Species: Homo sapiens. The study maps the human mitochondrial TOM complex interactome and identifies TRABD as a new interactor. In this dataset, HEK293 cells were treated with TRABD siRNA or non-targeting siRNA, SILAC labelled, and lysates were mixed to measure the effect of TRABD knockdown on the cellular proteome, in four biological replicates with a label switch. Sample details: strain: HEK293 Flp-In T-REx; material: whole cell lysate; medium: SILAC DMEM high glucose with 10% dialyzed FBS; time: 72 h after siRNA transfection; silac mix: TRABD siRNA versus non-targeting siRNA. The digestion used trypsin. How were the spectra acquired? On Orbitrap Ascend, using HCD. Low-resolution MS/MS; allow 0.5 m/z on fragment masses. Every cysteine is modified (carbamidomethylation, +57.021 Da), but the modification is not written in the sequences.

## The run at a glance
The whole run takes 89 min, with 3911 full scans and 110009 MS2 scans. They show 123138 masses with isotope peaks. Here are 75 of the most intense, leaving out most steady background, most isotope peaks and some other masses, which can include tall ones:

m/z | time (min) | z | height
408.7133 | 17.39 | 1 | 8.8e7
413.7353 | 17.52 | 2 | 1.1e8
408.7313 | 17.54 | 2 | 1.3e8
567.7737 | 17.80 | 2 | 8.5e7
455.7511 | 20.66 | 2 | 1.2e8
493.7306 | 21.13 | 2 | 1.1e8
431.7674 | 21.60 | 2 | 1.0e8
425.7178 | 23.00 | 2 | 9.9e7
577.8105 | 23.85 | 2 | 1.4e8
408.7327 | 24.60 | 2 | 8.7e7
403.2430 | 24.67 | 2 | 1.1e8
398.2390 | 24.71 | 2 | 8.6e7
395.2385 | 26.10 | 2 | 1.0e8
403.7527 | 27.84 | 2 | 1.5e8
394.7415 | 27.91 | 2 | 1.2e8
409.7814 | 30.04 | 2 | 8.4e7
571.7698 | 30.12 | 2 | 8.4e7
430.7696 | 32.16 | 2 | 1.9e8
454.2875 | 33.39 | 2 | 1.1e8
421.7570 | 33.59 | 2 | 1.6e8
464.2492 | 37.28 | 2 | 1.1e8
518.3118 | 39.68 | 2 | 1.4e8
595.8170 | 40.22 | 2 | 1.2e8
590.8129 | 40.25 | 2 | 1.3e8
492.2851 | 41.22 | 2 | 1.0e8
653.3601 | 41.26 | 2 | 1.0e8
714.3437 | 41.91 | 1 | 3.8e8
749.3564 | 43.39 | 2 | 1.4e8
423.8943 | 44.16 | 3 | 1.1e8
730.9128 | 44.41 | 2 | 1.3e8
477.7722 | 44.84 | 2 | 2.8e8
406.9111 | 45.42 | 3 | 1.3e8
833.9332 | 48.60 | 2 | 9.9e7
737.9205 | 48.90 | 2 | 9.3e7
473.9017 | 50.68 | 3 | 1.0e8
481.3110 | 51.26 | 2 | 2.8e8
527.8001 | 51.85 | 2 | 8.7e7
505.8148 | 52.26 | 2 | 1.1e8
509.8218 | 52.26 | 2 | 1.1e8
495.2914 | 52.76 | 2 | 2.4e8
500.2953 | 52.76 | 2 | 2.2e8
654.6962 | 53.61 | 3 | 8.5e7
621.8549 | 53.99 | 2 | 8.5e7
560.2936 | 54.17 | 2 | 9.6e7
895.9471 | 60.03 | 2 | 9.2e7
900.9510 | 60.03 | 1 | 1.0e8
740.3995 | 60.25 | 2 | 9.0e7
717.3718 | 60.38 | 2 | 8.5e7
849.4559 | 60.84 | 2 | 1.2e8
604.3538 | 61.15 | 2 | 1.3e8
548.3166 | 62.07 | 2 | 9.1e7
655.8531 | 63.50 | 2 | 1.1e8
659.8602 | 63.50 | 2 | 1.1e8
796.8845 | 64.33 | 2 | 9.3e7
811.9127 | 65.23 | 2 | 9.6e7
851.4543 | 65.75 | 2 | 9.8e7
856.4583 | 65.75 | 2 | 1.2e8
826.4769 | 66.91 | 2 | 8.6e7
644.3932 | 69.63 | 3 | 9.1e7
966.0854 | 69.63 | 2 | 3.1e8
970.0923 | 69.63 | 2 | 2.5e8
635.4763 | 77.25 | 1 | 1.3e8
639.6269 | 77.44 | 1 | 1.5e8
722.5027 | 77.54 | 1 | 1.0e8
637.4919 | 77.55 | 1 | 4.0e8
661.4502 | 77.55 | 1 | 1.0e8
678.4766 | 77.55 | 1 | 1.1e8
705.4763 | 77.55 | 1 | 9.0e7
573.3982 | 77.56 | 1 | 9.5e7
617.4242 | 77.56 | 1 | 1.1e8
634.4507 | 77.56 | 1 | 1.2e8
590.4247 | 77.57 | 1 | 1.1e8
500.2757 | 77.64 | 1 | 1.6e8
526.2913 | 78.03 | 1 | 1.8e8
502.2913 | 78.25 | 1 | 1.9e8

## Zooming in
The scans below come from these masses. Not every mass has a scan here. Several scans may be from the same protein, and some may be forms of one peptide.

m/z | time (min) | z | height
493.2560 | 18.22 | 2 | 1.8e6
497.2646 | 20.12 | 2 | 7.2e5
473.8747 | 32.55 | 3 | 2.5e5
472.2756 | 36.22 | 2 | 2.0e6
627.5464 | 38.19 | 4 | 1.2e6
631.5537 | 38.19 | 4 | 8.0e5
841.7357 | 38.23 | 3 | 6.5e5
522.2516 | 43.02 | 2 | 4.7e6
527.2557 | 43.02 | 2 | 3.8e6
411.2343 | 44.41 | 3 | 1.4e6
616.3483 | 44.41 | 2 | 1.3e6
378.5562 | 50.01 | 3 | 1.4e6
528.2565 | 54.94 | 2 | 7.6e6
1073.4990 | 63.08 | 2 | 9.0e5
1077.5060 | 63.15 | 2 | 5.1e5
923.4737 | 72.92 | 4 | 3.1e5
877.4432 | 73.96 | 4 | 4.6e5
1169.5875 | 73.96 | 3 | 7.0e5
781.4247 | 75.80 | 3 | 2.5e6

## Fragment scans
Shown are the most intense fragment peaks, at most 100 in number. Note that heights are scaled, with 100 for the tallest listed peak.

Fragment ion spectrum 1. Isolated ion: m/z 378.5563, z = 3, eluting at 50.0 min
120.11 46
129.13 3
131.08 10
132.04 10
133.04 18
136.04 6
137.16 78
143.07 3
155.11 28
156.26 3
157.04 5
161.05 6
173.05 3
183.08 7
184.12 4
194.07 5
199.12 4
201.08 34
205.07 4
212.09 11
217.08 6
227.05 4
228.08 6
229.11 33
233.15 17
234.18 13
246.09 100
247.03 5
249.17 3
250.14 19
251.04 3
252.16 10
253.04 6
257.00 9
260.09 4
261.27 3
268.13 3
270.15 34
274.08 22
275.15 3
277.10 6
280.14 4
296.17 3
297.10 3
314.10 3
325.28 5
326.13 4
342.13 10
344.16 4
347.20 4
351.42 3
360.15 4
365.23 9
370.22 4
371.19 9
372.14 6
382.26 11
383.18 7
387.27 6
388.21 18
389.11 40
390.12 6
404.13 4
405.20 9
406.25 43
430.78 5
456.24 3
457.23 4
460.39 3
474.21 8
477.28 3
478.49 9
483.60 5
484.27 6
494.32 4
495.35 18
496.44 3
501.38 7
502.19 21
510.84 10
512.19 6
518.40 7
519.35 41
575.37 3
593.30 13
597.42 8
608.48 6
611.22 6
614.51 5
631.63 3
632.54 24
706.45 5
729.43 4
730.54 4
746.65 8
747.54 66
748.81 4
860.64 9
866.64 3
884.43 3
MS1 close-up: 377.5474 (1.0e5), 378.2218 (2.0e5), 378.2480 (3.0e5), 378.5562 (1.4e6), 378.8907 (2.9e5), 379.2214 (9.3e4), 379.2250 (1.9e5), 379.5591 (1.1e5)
What each peak is:
y1: 155.11
y2: 270.15
y3: 406.25
y4: 519.35
y5: 632.54
y6: 747.54
y6 3+: 250.14
y7: 860.64
y7 2+: 430.78
y8 2+: 510.84
b2: 274.08
b3: 387.27
b4: 502.19
y1-H2O: 137.16
y3-H2O: 388.21
a2: 246.09
Sequences that fit:
* ICLDILK(+8)DK(+8)	high
Protein: Ubiquitin-conjugating enzyme E2 N (UBE2N, P61088)

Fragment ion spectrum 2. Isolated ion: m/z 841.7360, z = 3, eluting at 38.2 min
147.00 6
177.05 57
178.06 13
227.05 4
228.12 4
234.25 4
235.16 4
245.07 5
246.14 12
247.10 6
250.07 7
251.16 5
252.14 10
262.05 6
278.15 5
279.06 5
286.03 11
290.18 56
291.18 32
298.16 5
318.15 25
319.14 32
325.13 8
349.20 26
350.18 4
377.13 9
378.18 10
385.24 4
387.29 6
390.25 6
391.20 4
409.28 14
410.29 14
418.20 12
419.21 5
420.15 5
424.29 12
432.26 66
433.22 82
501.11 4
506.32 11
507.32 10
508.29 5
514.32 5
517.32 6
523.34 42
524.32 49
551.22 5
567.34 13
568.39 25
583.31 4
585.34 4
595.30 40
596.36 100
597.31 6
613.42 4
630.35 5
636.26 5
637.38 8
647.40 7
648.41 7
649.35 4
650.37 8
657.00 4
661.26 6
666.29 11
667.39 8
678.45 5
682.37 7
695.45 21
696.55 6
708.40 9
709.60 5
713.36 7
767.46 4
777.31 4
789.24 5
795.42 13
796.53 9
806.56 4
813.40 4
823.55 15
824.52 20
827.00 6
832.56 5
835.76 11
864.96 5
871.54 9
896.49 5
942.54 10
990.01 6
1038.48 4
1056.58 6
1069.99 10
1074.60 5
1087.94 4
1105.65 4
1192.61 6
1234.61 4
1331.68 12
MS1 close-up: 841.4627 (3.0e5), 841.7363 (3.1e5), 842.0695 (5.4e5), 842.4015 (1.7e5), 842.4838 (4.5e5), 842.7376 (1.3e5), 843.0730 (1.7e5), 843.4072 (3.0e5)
What each peak is:
y2: 252.14
y3: 349.20
y8: 708.40
y9: 871.54
y10: 942.54
y11: 1105.65
y12: 1234.61
y13: 1331.68
y13 2+: 666.29
y16 2+: 864.96
y18 2+: 990.01
y19 2+: 1069.99
b3: 286.03
b4: 385.24
b6: 682.37
b7: 795.42
b8: 896.49
b9: 1056.58
b10: 1192.61
b14 2+: 827.00
y2-NH3: 235.16
y4-H2O: 418.20
b9-H2O: 1038.48
p-H2O 3+: 835.76
y3 13C: 350.18
y8 13C: 709.60
Sequences that fit:
* VGEVCHITCK(+8)PEYAYGSAGSPPK(+8)	high
Protein: Peptidyl-prolyl cis-trans isomerase FKBP4 (FKBP4, Q02790)

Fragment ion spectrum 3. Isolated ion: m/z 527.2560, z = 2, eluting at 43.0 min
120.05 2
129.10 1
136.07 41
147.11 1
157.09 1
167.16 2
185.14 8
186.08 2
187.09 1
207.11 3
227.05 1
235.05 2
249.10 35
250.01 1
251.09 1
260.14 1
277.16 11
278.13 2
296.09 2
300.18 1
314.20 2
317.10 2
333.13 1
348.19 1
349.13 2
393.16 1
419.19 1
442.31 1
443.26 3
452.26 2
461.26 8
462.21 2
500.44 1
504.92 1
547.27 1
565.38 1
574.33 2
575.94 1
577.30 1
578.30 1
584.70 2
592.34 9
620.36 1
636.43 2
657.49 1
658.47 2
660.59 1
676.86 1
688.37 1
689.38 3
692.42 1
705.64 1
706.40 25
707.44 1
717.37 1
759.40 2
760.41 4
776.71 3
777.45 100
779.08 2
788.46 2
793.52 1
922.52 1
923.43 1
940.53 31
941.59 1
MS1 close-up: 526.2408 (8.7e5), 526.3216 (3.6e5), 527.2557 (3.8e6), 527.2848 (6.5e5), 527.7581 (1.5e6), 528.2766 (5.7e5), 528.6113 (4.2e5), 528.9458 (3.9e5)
What each peak is:
y1: 185.14
y2: 314.20
y3: 461.26
y4: 592.34
y5: 706.40
y6: 777.45
y7: 940.53
b2: 277.16
y1-H2O: 167.16
y3-H2O: 443.26
y5-NH3: 689.38
y6-H2O: 759.40
y6-NH3: 760.41
a2: 249.10
Y immonium: 136.07
y5 13C: 707.44
y7 13C: 941.59
Sequences that fit:
* LYANMFER(+10)	high
Protein: Peptidyl-prolyl cis-trans isomerase FKBP4 (FKBP4, Q02790)

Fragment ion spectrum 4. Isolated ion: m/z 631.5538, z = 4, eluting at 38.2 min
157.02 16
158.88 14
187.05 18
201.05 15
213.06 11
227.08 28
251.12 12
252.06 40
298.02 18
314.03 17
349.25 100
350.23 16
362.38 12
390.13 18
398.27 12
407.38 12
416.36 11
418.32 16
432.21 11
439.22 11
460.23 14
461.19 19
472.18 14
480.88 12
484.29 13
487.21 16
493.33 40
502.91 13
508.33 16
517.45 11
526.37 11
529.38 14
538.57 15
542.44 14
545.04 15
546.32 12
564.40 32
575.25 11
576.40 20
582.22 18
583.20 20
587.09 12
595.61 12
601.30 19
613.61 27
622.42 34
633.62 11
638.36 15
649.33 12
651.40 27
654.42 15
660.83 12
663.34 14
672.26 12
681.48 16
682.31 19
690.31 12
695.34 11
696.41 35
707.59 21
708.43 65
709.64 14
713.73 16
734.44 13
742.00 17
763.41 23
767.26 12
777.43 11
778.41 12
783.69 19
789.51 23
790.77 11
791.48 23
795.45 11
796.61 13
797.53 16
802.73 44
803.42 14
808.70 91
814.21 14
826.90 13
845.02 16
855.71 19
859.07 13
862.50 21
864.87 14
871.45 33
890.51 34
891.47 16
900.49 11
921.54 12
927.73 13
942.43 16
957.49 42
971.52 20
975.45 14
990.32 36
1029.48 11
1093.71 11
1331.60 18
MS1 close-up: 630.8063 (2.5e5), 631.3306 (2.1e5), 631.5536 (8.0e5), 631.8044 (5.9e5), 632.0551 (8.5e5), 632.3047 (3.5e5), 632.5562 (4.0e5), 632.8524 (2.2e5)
The same neutral mass as scan 2, in a different charge state and at about the same time. Shared peaks include that scan's y2, y3, y8, y9, y10, y13, y16 2+ and y18 2+.
What each peak is:
y2: 252.06
y3: 349.25
y5: 493.33
y6: 564.40
y7: 651.40
y8: 708.43
y9: 871.45
y10: 942.43
y13: 1331.60
y14 2+: 734.44
y16 2+: 864.87
y17 2+: 921.54
y18 2+: 990.32
y22 3+: 808.70
b6: 682.31
b7: 795.45
b7 2+: 398.27
b13 2+: 791.48
b14 2+: 826.90
y4-H2O: 418.32
y6-H2O: 546.32
b7-H2O: 777.43
y3 13C: 350.23
Sequences that fit:
* VGEVCHITCK(+8)PEYAYGSAGSPPK(+8)	high
Protein: Peptidyl-prolyl cis-trans isomerase FKBP4 (FKBP4, Q02790)

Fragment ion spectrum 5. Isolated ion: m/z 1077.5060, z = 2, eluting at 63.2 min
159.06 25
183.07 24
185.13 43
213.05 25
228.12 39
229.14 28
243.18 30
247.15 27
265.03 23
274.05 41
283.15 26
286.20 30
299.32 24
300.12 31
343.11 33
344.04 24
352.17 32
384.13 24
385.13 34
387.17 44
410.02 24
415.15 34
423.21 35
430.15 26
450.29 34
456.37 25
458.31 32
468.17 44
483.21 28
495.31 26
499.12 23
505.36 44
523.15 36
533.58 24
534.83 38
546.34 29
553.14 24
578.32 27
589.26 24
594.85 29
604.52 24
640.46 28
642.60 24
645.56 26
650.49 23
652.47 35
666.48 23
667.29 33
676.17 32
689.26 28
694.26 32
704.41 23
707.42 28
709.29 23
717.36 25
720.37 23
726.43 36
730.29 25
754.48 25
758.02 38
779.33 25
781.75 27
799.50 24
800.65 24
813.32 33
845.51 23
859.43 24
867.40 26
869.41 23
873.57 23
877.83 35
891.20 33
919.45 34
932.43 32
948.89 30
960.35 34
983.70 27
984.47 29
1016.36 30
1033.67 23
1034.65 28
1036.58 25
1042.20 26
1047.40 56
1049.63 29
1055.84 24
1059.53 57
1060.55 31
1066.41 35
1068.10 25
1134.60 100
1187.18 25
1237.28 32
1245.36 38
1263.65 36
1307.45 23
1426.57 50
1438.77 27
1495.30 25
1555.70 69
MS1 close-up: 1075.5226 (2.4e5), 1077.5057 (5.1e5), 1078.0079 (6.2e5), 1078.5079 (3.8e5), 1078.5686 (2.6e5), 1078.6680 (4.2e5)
What each peak is:
y2: 283.15
y4: 483.21
y6: 726.43
y7: 813.32
y8: 960.35
y9: 1047.40
y10: 1134.60
y11: 1263.65
y12: 1426.57
y13: 1555.70
b2: 213.05
b3: 300.12
y6-NH3: 709.29
b7-H2O: 873.57
a2: 185.13
W immonium: 159.06
Sequences that fit:
* IVSWLEYESSFSNEEAQK(+8)	high
Protein: Peptidyl-prolyl cis-trans isomerase FKBP4 (FKBP4, Q02790)

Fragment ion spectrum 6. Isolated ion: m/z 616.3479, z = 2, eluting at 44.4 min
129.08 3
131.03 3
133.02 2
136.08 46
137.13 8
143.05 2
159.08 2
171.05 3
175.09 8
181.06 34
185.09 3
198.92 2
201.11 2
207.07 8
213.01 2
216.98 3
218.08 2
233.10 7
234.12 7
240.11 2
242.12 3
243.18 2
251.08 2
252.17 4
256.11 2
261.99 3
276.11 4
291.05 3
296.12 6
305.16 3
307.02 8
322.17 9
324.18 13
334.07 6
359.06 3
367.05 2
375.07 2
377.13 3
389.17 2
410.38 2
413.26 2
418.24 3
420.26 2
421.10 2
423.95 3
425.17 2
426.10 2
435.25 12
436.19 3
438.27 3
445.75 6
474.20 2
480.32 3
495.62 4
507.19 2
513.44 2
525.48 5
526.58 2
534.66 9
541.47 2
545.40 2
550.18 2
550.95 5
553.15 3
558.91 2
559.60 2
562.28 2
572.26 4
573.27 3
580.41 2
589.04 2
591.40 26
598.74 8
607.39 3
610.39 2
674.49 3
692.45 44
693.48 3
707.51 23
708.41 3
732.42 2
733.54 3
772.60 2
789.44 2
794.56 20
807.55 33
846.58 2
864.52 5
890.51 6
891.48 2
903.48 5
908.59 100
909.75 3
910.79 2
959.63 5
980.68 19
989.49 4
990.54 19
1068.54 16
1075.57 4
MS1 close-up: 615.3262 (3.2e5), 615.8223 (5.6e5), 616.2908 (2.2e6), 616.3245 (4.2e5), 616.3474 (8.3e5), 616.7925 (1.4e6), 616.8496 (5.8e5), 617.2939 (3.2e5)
What each peak is:
y1: 185.09
y5: 610.39
y6: 707.51
y7: 794.56
y8: 980.68
b2: 252.17
b3: 438.27
b4: 525.48
b2-H2O: 234.12
b3-H2O: 420.26
b4 13C: 526.58
y6 13C: 708.41
Sequences that fit:
* DK(+8)WSPALQIR(+10)	fairly high
Protein: Ubiquitin-conjugating enzyme E2 N (UBE2N, P61088) (or a close relative)

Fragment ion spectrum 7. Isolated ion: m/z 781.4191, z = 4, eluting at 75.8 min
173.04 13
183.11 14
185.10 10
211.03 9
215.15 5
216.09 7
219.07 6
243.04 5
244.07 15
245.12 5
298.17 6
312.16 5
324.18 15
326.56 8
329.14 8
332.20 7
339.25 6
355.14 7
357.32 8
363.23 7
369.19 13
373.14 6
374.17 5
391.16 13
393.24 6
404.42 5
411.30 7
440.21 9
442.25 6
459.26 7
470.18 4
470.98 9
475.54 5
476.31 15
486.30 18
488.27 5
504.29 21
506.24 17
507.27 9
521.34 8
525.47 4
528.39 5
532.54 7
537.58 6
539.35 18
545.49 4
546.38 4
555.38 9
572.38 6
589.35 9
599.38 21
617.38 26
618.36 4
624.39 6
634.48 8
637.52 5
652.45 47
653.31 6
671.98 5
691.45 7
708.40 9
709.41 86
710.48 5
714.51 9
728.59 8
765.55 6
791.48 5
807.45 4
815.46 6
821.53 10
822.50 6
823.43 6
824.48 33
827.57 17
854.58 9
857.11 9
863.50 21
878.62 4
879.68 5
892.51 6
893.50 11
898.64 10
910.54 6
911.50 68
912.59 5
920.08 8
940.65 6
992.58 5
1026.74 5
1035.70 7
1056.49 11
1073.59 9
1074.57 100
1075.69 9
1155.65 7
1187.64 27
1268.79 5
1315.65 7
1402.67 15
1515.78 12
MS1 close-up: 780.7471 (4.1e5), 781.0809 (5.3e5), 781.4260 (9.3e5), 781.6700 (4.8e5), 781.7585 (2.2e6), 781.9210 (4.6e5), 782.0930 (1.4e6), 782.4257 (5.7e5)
What each peak is: none made
Sequences that fit: unknown

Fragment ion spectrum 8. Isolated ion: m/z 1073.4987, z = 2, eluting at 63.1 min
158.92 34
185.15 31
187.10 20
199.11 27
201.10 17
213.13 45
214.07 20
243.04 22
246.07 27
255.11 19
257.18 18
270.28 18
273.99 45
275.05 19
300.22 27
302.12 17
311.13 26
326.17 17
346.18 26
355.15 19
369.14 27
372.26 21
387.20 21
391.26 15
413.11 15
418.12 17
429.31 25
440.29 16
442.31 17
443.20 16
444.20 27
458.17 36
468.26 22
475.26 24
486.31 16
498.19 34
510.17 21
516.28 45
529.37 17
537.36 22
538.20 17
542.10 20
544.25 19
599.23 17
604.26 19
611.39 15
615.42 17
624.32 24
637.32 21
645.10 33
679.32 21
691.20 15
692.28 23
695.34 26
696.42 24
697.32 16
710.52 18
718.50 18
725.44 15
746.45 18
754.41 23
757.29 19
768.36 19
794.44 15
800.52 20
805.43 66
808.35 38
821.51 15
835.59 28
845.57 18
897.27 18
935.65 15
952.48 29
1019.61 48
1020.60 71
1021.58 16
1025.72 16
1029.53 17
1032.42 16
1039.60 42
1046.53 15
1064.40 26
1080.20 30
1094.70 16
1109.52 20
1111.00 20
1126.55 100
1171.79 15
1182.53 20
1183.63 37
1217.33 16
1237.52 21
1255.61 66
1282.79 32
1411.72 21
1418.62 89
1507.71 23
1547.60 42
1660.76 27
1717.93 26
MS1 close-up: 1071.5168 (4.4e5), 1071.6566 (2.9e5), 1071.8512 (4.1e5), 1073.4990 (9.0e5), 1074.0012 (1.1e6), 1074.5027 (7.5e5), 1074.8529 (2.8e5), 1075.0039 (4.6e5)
Compared with scan 5, this peptide measures about 8.01 Da lighter. Recurring here: scan 5's b2 and b3. Shifted by that mass: scan 5's y4 to 475.26, y6 to 718.50, y7 to 805.43, y8 to 952.48, y9 to 1039.60.
What each peak is:
y3: 346.18
y4: 475.26
y5: 604.26
y6: 718.50
y7: 805.43
y8: 952.48
y9: 1039.60
y10: 1126.55
y11: 1255.61
y12: 1418.62
y13: 1547.60
y14: 1660.76
b2: 213.13
b3: 300.22
b4: 486.31
b8: 1020.60
y2-H2O: 257.18
y10-NH3: 1109.52
b4-H2O: 468.26
b6-H2O: 710.52
a2: 185.15
p-H2O 2+: 1064.40
b8 13C: 1021.58
Sequences that fit:
* IVSWLEYESSFSNEEAQK	high
Protein: Peptidyl-prolyl cis-trans isomerase FKBP4 (FKBP4, Q02790)

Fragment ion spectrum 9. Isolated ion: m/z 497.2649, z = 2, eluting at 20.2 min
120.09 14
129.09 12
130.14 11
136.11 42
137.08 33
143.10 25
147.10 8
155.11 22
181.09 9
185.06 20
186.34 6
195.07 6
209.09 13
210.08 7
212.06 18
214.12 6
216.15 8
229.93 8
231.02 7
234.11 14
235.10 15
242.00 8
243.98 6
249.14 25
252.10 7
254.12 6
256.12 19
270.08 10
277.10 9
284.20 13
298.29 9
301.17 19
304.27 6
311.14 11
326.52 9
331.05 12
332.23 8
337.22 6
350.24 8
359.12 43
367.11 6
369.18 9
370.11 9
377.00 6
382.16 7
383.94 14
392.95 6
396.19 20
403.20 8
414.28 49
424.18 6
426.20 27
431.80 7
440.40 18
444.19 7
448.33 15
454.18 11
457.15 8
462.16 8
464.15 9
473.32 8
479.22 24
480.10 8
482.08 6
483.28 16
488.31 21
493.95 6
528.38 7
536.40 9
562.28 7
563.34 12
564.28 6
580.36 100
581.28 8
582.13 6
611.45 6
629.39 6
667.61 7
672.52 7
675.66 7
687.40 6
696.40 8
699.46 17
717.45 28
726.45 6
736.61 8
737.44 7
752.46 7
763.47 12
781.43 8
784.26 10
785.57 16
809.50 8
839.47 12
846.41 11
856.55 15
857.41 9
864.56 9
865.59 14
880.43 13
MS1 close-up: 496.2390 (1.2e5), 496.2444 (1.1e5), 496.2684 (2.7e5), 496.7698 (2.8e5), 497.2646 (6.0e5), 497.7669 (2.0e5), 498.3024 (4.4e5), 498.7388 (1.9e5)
What each peak is:
y1: 155.11
y2: 270.08
y3: 369.18
y4: 483.28
y5: 580.36
y6: 717.45
y6 2+: 359.12
y7: 880.43
b2: 277.10
b3: 414.28
b7: 839.47
y2-H2O: 252.10
y5-H2O: 562.28
y5-NH3: 563.34
b3-H2O: 396.19
a2: 249.14
a6: 696.40
p-H2O 2+: 488.31
Y immonium: 136.11
y5-NH3 13C: 564.28
y5 13C: 581.28
Sequences that fit:
* IYHPNVDK(+8)	high
Protein: Ubiquitin-conjugating enzyme E2 N (UBE2N, P61088) (or a close relative)

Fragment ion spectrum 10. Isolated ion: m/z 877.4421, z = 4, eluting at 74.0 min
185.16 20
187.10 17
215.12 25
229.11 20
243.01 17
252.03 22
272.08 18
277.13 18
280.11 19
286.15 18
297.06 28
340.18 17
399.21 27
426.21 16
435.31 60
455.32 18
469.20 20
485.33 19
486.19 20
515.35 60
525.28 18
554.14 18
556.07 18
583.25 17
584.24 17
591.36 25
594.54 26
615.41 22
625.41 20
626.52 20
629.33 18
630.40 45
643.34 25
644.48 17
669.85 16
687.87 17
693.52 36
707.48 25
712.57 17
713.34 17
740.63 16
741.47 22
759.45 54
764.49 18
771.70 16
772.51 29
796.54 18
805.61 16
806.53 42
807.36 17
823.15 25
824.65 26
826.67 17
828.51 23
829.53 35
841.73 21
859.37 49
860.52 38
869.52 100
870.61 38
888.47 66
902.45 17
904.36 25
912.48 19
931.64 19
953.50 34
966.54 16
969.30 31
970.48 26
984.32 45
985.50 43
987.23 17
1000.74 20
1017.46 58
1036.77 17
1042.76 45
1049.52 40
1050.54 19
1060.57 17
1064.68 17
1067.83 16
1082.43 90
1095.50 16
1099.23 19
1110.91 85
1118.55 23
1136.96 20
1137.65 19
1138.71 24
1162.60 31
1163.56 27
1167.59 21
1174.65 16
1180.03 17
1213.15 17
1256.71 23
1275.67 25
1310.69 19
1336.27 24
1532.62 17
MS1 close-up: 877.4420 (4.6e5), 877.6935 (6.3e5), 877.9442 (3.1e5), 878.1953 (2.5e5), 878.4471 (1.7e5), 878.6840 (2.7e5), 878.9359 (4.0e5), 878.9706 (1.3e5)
What each peak is:
y5: 515.35
y6: 630.40
y7: 759.45
y8: 888.47
y9: 1017.46
y10: 1118.55
y14: 1532.62
y17 2+: 969.30
y18 2+: 1042.76
y19 2+: 1099.23
y21 2+: 1213.15
b7: 707.48
b8: 806.53
b9: 953.50
b12: 1310.69
b20 2+: 1138.71
b8 13C: 807.36
Sequences that fit:
* IPPNATLVFEVELFEFKGEDLTEEEDGGIIR	high
Protein: Peptidyl-prolyl cis-trans isomerase FKBP4 (FKBP4, Q02790)

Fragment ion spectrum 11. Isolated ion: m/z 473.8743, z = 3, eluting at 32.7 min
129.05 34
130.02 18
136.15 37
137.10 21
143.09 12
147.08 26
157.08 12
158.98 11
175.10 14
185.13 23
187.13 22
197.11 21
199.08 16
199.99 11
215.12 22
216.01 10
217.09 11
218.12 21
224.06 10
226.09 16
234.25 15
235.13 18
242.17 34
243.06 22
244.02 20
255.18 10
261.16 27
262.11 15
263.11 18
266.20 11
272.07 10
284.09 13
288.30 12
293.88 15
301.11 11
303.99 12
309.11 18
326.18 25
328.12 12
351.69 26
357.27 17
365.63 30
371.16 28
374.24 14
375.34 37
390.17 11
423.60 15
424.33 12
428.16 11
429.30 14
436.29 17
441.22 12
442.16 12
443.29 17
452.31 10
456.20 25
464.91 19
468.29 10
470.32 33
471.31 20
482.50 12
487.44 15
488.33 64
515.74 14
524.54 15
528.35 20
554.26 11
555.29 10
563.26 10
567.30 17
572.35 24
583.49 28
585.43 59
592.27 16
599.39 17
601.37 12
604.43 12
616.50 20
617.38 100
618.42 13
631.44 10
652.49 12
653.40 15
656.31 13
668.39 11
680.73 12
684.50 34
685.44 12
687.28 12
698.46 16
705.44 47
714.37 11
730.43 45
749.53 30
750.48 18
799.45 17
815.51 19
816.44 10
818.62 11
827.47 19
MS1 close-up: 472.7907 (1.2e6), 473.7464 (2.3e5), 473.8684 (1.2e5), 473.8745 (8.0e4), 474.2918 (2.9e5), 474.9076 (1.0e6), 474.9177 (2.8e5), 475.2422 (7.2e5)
What each peak is:
y1: 185.13
y3: 357.27
y4: 470.32
y5: 601.37
y6: 698.46
y11 2+: 617.38
b2: 187.13
b6 2+ or b3: 288.30
Sequences that fit:
* EGTGTEM(ox)PMIGDR(+10)	medium
Protein: Peptidyl-prolyl cis-trans isomerase FKBP4 (FKBP4, Q02790), if the peptide is right

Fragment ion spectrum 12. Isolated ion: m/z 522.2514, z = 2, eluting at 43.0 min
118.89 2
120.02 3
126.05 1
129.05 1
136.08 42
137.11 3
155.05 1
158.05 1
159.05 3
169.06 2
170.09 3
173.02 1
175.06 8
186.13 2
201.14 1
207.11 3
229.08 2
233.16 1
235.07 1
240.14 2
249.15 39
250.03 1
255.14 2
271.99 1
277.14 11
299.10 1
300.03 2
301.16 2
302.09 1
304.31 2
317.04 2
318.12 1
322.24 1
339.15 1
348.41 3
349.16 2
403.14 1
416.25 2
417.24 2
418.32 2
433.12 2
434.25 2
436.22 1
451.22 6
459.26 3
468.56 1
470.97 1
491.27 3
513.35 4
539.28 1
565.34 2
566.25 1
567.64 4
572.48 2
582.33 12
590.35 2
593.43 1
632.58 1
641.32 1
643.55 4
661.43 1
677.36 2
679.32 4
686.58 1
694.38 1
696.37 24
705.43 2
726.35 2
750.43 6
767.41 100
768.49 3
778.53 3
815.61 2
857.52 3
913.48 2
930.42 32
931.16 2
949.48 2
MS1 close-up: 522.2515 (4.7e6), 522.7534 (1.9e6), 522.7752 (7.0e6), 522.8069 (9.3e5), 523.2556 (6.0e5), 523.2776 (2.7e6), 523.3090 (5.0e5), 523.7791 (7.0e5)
Against scan 3, the neutral mass is about 10.01 Da lighter. The peaks in common include that scan's b2. Shifted by that mass: that scan's y1 to 175.06, y3 to 451.22, y4 to 582.33, y5 to 696.37, y6 to 767.41.
What each peak is:
y1: 175.06
y3: 451.22
y4: 582.33
y5: 696.37
y6: 767.41
y7: 930.42
b2: 277.14
y5-NH3: 679.32
y6-NH3: 750.43
a2: 249.15
p-H2O 2+: 513.35
F immonium: 120.02
Y immonium: 136.08
y6 13C: 768.49
Sequences that fit:
* LYANMFER	high
Protein: Peptidyl-prolyl cis-trans isomerase FKBP4 (FKBP4, Q02790)

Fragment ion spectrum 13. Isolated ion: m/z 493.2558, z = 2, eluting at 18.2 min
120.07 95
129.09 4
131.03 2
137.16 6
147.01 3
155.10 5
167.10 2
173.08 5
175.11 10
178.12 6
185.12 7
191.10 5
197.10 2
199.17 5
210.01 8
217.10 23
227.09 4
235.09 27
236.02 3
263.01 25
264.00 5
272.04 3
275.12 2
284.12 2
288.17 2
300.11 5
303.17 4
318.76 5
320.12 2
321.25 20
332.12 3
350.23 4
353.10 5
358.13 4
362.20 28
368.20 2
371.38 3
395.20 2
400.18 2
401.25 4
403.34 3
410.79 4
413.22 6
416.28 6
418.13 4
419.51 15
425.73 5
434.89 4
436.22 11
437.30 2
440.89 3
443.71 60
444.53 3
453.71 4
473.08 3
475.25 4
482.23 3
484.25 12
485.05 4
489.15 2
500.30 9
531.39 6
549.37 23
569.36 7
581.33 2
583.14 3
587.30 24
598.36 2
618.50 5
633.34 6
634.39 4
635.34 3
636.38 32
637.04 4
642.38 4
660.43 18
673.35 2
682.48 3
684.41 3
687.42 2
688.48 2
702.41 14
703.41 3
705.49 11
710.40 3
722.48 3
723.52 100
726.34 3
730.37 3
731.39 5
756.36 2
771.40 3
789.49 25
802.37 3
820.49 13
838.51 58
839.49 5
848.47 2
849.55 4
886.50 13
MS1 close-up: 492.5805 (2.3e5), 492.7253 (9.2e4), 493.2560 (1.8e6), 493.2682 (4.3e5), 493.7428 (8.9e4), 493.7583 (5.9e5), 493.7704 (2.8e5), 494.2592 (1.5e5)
What each peak is:
y1: 155.10
y2: 321.25
y3: 436.22
y4: 549.37
y5: 636.38
y6: 723.52
y6 2+: 362.20
y7: 838.51
b2: 263.01
b3: 350.23
y4-H2O: 531.39
y6-H2O: 705.49
y7-H2O: 820.49
b3-H2O: 332.12
a2: 235.09
p-H2O 2+: 484.25
y7 13C: 839.49
Sequences that fit:
* FDSSLDR(+10)K(+8)	high
Protein: Peptidyl-prolyl cis-trans isomerase FKBP4 (FKBP4, Q02790)

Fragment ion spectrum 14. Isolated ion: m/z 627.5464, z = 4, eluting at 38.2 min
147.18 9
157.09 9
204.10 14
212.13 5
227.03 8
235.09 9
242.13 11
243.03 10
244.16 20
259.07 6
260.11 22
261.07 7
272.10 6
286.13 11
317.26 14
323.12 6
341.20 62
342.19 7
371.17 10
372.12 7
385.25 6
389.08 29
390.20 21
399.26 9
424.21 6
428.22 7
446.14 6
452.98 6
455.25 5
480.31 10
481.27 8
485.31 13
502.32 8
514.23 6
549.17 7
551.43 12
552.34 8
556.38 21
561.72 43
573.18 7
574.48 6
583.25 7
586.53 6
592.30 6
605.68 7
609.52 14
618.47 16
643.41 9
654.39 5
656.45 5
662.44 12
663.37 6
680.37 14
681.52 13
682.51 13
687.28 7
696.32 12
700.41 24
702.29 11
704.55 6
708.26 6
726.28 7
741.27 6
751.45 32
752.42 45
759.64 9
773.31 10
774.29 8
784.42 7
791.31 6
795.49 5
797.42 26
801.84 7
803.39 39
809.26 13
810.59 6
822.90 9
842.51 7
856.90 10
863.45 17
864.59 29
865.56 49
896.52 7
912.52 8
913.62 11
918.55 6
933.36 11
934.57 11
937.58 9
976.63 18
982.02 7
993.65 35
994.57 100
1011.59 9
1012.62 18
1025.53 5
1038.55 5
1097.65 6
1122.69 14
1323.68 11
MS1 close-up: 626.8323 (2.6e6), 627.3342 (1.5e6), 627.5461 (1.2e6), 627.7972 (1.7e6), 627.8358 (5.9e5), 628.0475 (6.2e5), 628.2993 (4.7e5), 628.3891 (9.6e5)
Compared with scan 4, this peptide measures about 16.03 Da lighter. Shared peaks include scan 4's b7. Moved by the same mass, divided by the ion's charge: that scan's y16 2+ to 856.90, y17 2+ to 913.62, y18 2+ to 982.02, y22 3+ to 803.39.
What each peak is:
y1: 147.18
y2: 244.16
y3: 341.20
y4: 428.22
y5: 485.31
y6: 556.38
y7: 643.41
y8: 700.41
y9: 863.45
y10: 934.57
y11: 1097.65
y13: 1323.68
y13 2+: 662.44
y16 2+: 856.90
y17 2+: 913.62
y17 3+: 609.52
y18 2+: 982.02
y22 3+: 803.39
b2: 157.09
b3: 286.13
b4: 385.25
b7: 795.49
b8: 896.52
b14 2+: 822.90
b16 2+: 933.36
b17 2+: 976.63
b9-H2O: 1038.55
y15-H2O 2+ or y22-H2O 3+: 797.42
Sequences that fit:
* VGEVCHITCKPEYAYGSAGSPPK	high
Protein: Peptidyl-prolyl cis-trans isomerase FKBP4 (FKBP4, Q02790)

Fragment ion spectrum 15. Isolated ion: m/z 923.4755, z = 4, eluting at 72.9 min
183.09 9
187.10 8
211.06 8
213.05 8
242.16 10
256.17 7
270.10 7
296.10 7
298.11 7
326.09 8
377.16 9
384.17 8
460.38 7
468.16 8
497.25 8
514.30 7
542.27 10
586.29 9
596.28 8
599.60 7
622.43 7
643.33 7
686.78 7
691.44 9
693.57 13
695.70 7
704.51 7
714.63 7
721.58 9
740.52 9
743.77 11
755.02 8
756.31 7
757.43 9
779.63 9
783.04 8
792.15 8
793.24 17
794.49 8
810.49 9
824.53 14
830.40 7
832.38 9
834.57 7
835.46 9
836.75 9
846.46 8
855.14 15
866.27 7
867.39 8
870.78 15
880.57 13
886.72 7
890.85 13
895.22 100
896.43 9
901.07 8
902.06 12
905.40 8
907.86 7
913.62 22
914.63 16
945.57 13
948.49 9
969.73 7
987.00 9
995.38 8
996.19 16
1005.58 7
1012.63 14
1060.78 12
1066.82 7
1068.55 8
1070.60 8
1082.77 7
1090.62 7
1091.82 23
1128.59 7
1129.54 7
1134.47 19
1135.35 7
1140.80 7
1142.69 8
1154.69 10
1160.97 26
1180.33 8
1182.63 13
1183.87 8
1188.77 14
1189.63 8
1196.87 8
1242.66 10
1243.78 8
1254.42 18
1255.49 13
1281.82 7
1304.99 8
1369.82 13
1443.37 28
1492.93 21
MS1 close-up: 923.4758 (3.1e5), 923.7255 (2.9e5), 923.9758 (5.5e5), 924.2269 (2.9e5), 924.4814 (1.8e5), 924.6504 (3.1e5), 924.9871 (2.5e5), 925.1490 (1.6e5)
What each peak is:
y6: 691.44
y12 2+: 704.51
y15 2+: 855.14
y19 2+: 1134.47
y22 3+: 870.78
y25 2+: 1492.93
b2: 211.06
b10: 1082.77
b20 2+: 1142.69
a2: 183.09
y23 2+ or b24-H2O 2+: 1369.82
y24 2+ or b25 2+: 1443.37
Sequences that fit:
* IPPNATLVFEVELFEFK(+8)GEDLTEEEDGGIIR(+10)R(+10)	high
Protein: Peptidyl-prolyl cis-trans isomerase FKBP4 (FKBP4, Q02790)

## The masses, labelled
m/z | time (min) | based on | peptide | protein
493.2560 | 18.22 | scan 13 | FDSSLDR(+10)K(+8) | FKBP4
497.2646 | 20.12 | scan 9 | IYHPNVDK(+8) | UBE2N (or a close relative)
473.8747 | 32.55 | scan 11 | EGTGTEM(ox)PMIGDR(+10) (uncertain) | FKBP4, if the peptide is right
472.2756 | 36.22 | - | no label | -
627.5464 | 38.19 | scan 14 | VGEVCHITCKPEYAYGSAGSPPK | FKBP4
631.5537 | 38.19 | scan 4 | VGEVCHITCK(+8)PEYAYGSAGSPPK(+8) | FKBP4
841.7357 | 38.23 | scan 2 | VGEVCHITCK(+8)PEYAYGSAGSPPK(+8) | FKBP4
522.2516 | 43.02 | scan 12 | LYANMFER | FKBP4
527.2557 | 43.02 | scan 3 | LYANMFER(+10) | FKBP4
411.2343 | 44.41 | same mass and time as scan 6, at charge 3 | DK(+8)WSPALQIR(+10) | UBE2N (or a close relative)
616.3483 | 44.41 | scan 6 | DK(+8)WSPALQIR(+10) | UBE2N (or a close relative)
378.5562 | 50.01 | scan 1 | ICLDILK(+8)DK(+8) | UBE2N
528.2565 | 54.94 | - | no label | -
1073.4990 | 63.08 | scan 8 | IVSWLEYESSFSNEEAQK | FKBP4
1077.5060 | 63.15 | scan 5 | IVSWLEYESSFSNEEAQK(+8) | FKBP4
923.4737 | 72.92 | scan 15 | IPPNATLVFEVELFEFK(+8)GEDLTEEEDGGIIR(+10)R(+10) | FKBP4
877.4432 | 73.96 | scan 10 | IPPNATLVFEVELFEFKGEDLTEEEDGGIIR | FKBP4
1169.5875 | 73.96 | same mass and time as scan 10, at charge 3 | IPPNATLVFEVELFEFKGEDLTEEEDGGIIR | FKBP4
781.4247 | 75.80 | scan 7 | no label | -

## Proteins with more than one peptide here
- Scans 1, 6 and 9: 3 peptides of Ubiquitin-conjugating enzyme E2 N (UBE2N, P61088). These scans cover residues 75-82 and 86-102 of its 152 residues. 2 of the peptides could also come from a close relative.
- Scans 2, 3, 4, 5, 8, 10, 12, 13, 14 and 15: 6 peptides of Peptidyl-prolyl cis-trans isomerase FKBP4 (FKBP4, Q02790). These scans cover residues 67-74, 99-153, 296-313 and 410-417 of its 459 residues. Scan 11 may belong here too.